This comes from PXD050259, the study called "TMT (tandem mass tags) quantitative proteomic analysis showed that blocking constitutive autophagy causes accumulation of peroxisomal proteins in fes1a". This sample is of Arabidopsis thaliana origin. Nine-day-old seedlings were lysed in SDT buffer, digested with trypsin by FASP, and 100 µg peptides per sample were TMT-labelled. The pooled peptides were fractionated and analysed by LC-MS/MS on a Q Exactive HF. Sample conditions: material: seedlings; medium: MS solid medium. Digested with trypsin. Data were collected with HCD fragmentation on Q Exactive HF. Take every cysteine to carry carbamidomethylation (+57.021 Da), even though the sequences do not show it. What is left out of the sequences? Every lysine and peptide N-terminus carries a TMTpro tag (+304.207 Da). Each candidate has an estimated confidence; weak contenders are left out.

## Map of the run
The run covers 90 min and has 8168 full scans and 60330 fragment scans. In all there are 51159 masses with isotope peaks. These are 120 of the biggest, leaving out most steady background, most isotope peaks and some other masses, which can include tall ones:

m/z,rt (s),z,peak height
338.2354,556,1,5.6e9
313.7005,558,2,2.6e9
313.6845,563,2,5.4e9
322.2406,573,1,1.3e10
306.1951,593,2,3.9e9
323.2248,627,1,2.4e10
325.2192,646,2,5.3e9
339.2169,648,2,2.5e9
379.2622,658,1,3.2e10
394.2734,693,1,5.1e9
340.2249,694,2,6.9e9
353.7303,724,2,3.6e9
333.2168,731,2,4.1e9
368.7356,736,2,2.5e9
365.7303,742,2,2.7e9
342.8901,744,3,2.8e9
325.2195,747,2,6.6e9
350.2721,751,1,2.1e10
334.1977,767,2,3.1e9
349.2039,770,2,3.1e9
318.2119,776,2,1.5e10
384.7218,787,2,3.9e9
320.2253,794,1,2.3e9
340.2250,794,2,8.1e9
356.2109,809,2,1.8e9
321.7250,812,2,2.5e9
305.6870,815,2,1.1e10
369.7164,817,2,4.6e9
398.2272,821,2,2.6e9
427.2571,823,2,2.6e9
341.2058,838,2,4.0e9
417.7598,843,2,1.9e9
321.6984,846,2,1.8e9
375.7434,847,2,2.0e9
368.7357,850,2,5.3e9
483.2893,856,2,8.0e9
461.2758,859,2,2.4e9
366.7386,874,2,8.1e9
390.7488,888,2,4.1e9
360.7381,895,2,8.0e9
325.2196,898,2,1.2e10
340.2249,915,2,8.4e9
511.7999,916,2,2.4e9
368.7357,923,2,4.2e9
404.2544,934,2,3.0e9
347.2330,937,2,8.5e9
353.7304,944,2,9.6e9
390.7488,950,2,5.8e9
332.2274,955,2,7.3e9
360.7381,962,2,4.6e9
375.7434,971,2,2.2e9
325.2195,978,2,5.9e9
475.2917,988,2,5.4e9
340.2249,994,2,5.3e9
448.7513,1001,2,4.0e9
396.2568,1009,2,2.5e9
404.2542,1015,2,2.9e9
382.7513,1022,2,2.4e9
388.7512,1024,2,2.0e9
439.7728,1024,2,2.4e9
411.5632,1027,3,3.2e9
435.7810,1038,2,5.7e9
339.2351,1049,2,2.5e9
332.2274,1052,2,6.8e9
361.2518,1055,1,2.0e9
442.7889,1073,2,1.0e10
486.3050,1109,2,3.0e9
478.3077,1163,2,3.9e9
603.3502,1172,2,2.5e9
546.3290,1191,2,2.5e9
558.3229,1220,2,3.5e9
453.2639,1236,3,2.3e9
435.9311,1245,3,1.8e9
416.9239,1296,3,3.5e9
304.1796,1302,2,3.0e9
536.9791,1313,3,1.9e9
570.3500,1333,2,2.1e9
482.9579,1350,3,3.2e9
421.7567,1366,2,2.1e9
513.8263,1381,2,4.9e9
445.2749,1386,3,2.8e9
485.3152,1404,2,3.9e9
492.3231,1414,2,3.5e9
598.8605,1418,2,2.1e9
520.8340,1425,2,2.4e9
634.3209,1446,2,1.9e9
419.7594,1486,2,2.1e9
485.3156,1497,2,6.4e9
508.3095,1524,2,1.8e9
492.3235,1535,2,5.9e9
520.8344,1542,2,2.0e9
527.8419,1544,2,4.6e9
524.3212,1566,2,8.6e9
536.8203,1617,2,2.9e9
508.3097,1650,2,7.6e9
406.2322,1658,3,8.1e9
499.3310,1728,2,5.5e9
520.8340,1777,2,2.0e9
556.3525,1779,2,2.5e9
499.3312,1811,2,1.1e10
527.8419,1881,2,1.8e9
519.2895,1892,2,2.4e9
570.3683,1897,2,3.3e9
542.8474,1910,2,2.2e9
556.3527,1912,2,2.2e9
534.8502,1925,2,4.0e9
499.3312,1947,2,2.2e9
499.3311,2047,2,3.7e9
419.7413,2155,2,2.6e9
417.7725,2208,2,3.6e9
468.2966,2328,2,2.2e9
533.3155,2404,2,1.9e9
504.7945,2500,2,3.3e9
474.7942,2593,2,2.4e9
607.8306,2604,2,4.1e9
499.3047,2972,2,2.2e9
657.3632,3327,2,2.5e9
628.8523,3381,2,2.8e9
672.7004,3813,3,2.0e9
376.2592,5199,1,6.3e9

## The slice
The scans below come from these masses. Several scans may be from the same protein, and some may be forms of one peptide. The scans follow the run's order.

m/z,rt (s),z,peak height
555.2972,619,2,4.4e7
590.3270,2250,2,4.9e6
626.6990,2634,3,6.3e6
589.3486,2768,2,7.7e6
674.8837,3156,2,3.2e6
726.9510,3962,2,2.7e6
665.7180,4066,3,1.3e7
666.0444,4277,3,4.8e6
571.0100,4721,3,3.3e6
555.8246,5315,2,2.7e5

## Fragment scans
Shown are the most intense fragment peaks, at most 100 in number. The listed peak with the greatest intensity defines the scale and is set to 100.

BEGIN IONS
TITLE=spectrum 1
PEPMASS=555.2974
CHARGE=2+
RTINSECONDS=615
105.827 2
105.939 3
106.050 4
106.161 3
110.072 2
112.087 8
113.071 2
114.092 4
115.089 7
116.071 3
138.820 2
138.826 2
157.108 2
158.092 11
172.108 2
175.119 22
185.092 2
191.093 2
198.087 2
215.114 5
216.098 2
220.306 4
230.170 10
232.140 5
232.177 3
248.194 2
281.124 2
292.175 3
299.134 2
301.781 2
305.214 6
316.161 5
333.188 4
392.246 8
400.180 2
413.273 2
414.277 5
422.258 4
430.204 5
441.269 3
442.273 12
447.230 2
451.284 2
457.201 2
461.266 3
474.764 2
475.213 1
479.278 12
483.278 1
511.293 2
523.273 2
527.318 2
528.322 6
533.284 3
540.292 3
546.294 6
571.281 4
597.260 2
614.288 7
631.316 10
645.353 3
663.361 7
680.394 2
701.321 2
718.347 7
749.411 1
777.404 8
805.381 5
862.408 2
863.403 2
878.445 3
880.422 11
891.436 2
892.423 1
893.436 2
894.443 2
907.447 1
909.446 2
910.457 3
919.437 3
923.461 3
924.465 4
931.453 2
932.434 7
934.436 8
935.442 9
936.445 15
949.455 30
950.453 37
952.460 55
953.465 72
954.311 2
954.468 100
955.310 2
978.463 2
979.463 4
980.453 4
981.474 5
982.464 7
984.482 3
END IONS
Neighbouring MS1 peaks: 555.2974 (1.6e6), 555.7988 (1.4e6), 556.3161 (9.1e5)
Matches: {"SSPSNTGR": "secure"}
From: ATP synthase protein YMF19 (YMF19, P93303)
Annotated peaks: 112.087 immonium R-NH3; 157.108 y1-H2O; 158.092 y1-NH3; 175.119 y1; 215.114 y2-NH3; 232.140 y2; 305.214 tag ion; 316.161 y6^2; 333.188 y3; 392.246 b1; 430.204 y4-NH3; 447.230 y4; 451.284 a2; 461.266 b2-H2O; 479.278 b2; 546.294 precursor-H2O^2; 614.288 y6-NH3; 631.316 y6; 645.353 b4-H2O; 663.361 b4; 701.321 y7-NH3; 718.347 y7; 749.411 a5; 777.404 b5; 878.445 b6

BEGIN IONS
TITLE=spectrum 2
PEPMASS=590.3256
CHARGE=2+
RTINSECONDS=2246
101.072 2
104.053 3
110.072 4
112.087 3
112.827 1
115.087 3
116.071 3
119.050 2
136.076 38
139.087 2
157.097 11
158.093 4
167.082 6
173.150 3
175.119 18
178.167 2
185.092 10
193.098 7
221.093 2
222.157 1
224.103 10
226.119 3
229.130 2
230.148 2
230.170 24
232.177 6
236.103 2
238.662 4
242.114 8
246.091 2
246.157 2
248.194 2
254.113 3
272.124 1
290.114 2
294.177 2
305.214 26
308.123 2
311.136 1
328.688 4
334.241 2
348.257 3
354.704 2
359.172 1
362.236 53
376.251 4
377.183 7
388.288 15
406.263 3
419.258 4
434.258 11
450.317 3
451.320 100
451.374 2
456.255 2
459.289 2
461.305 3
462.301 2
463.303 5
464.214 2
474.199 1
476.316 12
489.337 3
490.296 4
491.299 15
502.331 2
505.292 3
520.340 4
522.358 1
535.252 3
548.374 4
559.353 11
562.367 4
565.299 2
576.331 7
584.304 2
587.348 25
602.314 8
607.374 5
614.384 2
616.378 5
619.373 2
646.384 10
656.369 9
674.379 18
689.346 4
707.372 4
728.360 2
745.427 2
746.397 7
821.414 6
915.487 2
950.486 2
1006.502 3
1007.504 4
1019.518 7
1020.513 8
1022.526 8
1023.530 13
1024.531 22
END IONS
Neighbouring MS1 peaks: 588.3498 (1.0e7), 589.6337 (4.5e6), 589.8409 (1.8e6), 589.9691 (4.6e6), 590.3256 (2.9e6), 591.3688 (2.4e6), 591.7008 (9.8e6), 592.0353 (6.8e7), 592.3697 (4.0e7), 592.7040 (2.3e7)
Matches: {"EAAMNLAR": "probable"}
From: 1,8-cineole synthase 1, chloroplastic (TPS27, P0DI76)
Annotated peaks: 104.053 immonium M; 112.087 immonium R-NH3; 158.093 y1-NH3; 175.119 y1; 229.130 y2-NH3; 246.157 y2; 305.214 tag ion; 406.263 a1; 434.258 b1; 456.255 y4-NH3; 505.292 b2; 576.331 b3; 707.372 b4; 746.397 y7; 821.414 b5

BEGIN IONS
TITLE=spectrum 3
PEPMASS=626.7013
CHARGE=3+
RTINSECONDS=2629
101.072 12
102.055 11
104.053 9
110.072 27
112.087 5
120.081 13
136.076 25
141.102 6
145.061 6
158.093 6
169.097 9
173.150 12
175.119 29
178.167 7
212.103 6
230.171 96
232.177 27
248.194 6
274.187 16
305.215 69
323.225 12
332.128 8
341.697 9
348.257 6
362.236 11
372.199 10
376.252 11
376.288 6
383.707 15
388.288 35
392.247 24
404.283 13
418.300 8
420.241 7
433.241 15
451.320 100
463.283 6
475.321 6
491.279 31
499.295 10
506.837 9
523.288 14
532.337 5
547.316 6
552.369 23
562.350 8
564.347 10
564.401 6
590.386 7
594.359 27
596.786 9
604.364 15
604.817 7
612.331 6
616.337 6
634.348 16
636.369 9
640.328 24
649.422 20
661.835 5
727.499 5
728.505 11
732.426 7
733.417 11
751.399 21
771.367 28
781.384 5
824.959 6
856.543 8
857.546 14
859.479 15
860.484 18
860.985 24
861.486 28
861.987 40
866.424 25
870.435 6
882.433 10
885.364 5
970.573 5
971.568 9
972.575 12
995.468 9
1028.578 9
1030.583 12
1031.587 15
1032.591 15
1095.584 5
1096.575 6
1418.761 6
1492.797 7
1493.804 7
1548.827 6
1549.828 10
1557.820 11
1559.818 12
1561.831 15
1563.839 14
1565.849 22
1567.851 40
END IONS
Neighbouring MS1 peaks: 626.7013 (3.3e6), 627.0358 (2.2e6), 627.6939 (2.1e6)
Matches: {"SMLDDEKK": "probable"}
From: 1,8-cineole synthase 1, chloroplastic (TPS27, P0DI76)
Annotated peaks: 102.055 immonium E; 104.053 immonium M; 305.215 tag ion; 392.247 b1; 451.320 y1; 506.837 y3^2; 523.288 b2; 564.347 y4^2; 636.369 b3; 751.399 b4; 866.424 b5; 995.468 b6

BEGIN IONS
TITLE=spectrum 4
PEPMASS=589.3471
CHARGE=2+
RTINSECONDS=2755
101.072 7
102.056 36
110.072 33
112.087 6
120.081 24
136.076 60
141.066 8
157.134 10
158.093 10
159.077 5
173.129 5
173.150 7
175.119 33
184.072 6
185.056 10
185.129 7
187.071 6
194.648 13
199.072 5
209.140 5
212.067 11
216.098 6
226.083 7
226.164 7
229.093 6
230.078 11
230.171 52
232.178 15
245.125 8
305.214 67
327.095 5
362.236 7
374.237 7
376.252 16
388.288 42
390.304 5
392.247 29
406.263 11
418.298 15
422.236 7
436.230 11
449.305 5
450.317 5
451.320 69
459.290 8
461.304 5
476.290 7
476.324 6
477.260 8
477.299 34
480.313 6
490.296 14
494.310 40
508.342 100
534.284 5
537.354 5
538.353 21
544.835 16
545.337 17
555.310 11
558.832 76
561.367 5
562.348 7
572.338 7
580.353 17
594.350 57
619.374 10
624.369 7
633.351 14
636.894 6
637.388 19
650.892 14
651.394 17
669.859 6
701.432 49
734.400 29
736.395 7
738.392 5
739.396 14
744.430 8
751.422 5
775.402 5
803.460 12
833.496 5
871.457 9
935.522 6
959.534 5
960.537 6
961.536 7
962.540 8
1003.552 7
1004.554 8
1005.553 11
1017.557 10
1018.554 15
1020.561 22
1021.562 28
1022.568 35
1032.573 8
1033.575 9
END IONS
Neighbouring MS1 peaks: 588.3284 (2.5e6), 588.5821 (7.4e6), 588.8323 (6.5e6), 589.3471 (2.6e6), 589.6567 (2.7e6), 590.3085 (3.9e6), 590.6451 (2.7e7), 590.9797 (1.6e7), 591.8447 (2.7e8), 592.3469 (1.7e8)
Matches: {"GDGVLGISR": "uncertain"}
From: ATP synthase protein YMF19 (YMF19, P93303), if the peptide is right
Annotated peaks: 112.087 immonium R-NH3; 158.093 y1-NH3; 175.119 y1; 245.125 y2-NH3; 305.214 tag ion; 362.236 b1; 477.260 b2; 534.284 b3; 545.337 y5; 633.351 b4; 701.432 y7; 803.460 b6

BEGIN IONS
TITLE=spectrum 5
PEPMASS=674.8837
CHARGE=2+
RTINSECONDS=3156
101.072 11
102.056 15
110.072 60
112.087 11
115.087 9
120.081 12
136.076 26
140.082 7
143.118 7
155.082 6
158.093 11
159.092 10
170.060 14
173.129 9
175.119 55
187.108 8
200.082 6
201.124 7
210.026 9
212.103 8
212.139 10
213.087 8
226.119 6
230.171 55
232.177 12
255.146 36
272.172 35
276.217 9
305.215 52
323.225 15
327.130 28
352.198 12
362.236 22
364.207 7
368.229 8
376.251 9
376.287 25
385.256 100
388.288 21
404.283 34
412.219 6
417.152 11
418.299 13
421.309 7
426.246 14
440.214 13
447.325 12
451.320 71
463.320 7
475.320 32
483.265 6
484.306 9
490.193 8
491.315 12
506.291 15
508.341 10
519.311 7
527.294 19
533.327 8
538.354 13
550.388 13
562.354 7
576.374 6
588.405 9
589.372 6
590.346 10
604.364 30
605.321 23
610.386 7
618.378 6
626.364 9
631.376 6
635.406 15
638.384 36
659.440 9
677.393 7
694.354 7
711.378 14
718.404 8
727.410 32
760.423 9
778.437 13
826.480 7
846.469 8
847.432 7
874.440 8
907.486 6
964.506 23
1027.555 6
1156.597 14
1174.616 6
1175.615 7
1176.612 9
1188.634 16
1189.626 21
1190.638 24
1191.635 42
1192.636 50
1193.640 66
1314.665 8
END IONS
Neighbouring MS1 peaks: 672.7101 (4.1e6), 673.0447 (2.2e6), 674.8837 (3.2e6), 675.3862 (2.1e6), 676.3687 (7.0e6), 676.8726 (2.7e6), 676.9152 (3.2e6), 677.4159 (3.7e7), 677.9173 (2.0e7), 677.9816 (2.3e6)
Matches: {"GIYPNDLPR": "secure"}
From: hypothetical protein (AXX17_At2g31170, A0A178VQZ0)
Annotated peaks: 112.087 immonium R-NH3; 136.076 immonium Y; 158.093 y1-NH3; 175.119 y1; 255.146 y2-NH3; 272.172 y2; 305.215 tag ion; 327.130 int. PND; 362.236 b1; 368.229 y3-NH3; 385.256 y3; 440.214 int. PNDL; 447.325 a2; 475.320 b2; 490.193 int. YPND; 610.386 a3; 638.384 b3; 694.354 y6-NH3; 711.378 y6; 874.440 y7; 964.506 b6

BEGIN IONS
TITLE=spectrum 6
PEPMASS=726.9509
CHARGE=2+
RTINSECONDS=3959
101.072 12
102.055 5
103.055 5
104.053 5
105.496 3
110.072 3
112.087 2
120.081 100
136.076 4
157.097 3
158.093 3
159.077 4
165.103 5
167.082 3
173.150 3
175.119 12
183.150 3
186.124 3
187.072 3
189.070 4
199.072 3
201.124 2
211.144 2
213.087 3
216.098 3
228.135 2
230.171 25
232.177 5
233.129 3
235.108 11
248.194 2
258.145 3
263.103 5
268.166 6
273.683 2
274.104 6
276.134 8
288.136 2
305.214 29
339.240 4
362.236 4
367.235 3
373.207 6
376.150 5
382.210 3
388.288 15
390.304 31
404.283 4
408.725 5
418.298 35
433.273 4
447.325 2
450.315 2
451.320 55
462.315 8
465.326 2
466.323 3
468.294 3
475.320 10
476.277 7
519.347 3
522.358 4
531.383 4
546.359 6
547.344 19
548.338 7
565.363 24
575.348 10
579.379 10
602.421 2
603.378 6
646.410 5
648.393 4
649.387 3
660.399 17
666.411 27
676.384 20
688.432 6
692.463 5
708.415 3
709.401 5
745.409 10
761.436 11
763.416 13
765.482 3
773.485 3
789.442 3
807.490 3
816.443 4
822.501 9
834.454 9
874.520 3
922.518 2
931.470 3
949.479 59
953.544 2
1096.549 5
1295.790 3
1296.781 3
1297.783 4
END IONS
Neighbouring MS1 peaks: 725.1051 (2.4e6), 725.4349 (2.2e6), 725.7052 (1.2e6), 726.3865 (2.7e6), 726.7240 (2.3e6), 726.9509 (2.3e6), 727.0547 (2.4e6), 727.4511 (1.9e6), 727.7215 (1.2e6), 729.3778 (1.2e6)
Matches: {"LIDDLQK": "secure"}
From: 1,8-cineole synthase 1, chloroplastic (TPS27, P0DI76) (or a close relative)
Annotated peaks: 101.072 immonium Q; 305.214 tag ion; 390.304 a1; 418.298 b1; 451.320 y1; 531.383 b2; 579.379 y2; 646.410 b3; 692.463 y3; 761.436 b4; 807.490 y4; 874.520 b5; 922.518 y5
Probable second peptide in the scan: IEESADFQMGVTNK, 3+, precursor 726.38. Ions: 547.344 b2; 565.363 y2; 666.411 y3; 676.384 b3; 763.416 b4; 765.482 y4; 822.501 y5; 834.454 b5; 949.479 b6; 953.544 y6; 1096.549 b7

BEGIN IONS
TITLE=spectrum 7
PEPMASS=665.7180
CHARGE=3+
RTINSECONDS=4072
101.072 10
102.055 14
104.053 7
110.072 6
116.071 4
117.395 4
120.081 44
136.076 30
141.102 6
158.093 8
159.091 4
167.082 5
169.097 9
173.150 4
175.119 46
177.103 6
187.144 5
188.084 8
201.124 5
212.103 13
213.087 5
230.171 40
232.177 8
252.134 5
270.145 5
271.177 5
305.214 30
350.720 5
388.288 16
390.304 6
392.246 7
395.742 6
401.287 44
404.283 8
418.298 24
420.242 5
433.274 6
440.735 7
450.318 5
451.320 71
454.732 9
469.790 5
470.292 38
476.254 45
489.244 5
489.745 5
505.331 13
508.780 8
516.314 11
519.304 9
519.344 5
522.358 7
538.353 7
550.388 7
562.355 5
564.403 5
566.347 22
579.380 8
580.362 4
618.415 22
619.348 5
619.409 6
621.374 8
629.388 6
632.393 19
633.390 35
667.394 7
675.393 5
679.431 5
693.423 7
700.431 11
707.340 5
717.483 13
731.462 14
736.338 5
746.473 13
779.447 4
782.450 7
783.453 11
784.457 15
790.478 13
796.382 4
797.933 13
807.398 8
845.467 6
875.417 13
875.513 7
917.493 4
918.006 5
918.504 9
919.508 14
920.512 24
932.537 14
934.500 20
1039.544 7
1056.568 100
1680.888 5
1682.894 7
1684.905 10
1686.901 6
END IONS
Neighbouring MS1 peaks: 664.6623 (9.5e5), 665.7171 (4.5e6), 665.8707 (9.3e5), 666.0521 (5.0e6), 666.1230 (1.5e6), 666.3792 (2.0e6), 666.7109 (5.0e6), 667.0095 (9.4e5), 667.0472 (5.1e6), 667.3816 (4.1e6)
Matches: {"SKDPNSLEDLLR": "secure"}
From: ATP synthase protein YMF19 (YMF19, P93303)
Annotated peaks: 102.055 immonium E; 158.093 y1-NH3; 175.119 y1; 271.177 y2-NH3; 305.214 tag ion; 392.246 b1; 401.287 y3; 470.292 b3^2; 516.314 y4; 797.933 b9^2; 845.467 y7; 1039.544 y9-NH3; 1056.568 y9

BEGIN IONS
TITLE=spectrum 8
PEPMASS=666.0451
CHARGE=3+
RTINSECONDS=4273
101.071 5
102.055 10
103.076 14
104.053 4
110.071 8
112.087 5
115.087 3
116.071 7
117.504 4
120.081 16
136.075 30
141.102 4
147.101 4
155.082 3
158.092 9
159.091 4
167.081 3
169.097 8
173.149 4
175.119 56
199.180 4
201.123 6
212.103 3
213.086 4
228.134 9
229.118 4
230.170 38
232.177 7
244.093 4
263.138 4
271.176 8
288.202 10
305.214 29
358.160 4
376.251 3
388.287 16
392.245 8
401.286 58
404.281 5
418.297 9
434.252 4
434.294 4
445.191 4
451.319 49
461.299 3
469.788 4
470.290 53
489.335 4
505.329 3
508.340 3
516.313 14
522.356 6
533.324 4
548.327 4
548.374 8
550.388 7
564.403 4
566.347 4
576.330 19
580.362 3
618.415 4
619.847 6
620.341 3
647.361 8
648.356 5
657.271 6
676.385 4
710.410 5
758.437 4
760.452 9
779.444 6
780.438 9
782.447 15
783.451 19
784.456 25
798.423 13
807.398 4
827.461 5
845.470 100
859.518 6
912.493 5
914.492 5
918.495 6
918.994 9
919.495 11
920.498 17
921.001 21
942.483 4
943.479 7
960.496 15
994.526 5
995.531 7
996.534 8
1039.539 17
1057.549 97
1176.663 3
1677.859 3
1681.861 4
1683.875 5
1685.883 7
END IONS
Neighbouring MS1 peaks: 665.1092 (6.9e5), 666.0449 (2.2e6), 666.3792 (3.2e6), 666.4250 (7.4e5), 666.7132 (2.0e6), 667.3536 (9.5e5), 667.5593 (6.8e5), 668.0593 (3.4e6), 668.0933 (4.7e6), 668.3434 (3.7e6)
Compared with scan 7, the neutral mass is about 0.98 Da heavier. Recurring here: that scan's b1, b3^2, y1, y3, y4 and y7. Shifted by that mass, divided by the ion's charge: that scan's b9^2 to 798.423, y9 to 1057.549.
Matches: {"SKDPN(deam)SLEDLLR": "secure"}
From: ATP synthase protein YMF19 (YMF19, P93303)
Annotated peaks: 102.055 immonium E; 112.087 immonium R-NH3; 158.092 y1-NH3; 175.119 y1; 201.123 int. SL; 213.086 int. DP; 229.118 int. DL; 271.176 y2-NH3; 288.202 y2; 305.214 tag ion; 358.160 int. LED; 392.245 b1; 401.286 y3; 445.191 int. N(deam)SLE; 470.290 b3^2; 516.313 y4; 576.330 b5^2; 619.847 b6^2; 657.271 int. PN(deam)SLED; 676.385 b7^2; 758.437 y6; 798.423 b9^2; 827.461 y7-H2O; 845.470 y7; 942.483 y8-H2O; 943.479 y8-NH3; 960.496 y8; 1039.539 y9-H2O; 1057.549 y9

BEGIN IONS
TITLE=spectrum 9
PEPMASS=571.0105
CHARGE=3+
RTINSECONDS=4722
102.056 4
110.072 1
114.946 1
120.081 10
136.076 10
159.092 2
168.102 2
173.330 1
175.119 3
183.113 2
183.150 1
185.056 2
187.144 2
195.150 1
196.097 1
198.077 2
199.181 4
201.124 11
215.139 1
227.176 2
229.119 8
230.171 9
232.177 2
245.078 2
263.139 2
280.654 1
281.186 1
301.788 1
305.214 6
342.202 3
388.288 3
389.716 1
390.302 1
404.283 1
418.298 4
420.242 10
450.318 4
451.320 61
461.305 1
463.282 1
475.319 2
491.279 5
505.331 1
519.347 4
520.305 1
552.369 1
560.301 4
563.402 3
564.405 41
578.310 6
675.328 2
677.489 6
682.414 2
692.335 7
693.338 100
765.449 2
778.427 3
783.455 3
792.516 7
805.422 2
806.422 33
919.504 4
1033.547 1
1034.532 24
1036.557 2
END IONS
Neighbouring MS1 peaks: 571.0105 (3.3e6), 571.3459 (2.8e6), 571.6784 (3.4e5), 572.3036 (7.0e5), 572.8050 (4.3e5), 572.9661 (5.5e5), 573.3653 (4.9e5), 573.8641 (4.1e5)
Matches: {"DASDILDILK": "secure"}
From: Protein CTR9 homolog (VIP6, B5X0I6)
Annotated peaks: 199.181 int. IL-CO; 201.124 int. DI-CO; 227.176 int. IL; 229.119 int. DI; 305.214 tag ion; 342.202 int. DIL; 420.242 b1; 451.320 y1; 463.282 a2; 491.279 b2; 560.301 b3-H2O; 564.405 y2; 578.310 b3; 675.328 b4-H2O; 677.489 y3; 693.338 b4; 778.427 a5; 792.516 y4; 806.422 b5; 919.504 b6; 1034.532 b7

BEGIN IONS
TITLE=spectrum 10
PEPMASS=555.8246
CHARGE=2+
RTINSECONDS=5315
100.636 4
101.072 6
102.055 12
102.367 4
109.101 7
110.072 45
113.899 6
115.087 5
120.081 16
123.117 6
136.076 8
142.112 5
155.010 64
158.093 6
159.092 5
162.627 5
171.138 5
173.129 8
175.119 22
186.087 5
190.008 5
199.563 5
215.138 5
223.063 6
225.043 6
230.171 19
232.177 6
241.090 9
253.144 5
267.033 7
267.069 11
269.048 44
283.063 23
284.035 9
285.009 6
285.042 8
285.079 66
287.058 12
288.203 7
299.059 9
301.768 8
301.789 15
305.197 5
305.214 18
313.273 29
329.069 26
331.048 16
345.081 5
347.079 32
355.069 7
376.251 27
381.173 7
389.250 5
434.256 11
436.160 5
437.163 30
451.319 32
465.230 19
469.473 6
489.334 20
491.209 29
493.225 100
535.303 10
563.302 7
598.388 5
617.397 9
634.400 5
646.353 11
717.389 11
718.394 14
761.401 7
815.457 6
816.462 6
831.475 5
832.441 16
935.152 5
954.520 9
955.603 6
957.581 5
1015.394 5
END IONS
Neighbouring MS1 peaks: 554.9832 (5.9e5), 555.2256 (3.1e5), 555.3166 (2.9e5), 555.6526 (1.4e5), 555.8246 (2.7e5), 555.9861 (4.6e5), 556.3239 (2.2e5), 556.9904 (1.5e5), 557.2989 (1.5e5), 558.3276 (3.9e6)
Matches: unassigned

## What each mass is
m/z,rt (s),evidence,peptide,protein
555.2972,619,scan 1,SSPSNTGR,YMF19
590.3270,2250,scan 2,EAAMNLAR,TPS27
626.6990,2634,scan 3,SMLDDEKK,TPS27
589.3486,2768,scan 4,GDGVLGISR (uncertain),"YMF19, if the peptide is right"
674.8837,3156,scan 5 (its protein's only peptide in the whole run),GIYPNDLPR,hypothetical protein (A0A178VQZ0) (rests on one peptide)
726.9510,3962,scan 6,LIDDLQK,TPS27 (or a close relative)
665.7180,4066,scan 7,SKDPNSLEDLLR,YMF19
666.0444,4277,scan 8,SKDPN(deam)SLEDLLR,YMF19
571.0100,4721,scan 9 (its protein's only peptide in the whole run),DASDILDILK,VIP6 (rests on one peptide)
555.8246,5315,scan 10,unlabelled,-

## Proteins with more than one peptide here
- Scans 1, 7 and 8: 2 peptides of ATP synthase protein YMF19 (YMF19, P93303). These scans cover residues 57-68 and 127-134 of its 158 residues. Scan 4 may belong here too.
- Scans 2, 3 and 6: 3 peptides of 1,8-cineole synthase 1, chloroplastic (TPS27, P0DI76). These scans cover residues 87-94, 102-108 and 553-560 of its 600 residues. 1 of the peptides could also come from a close relative.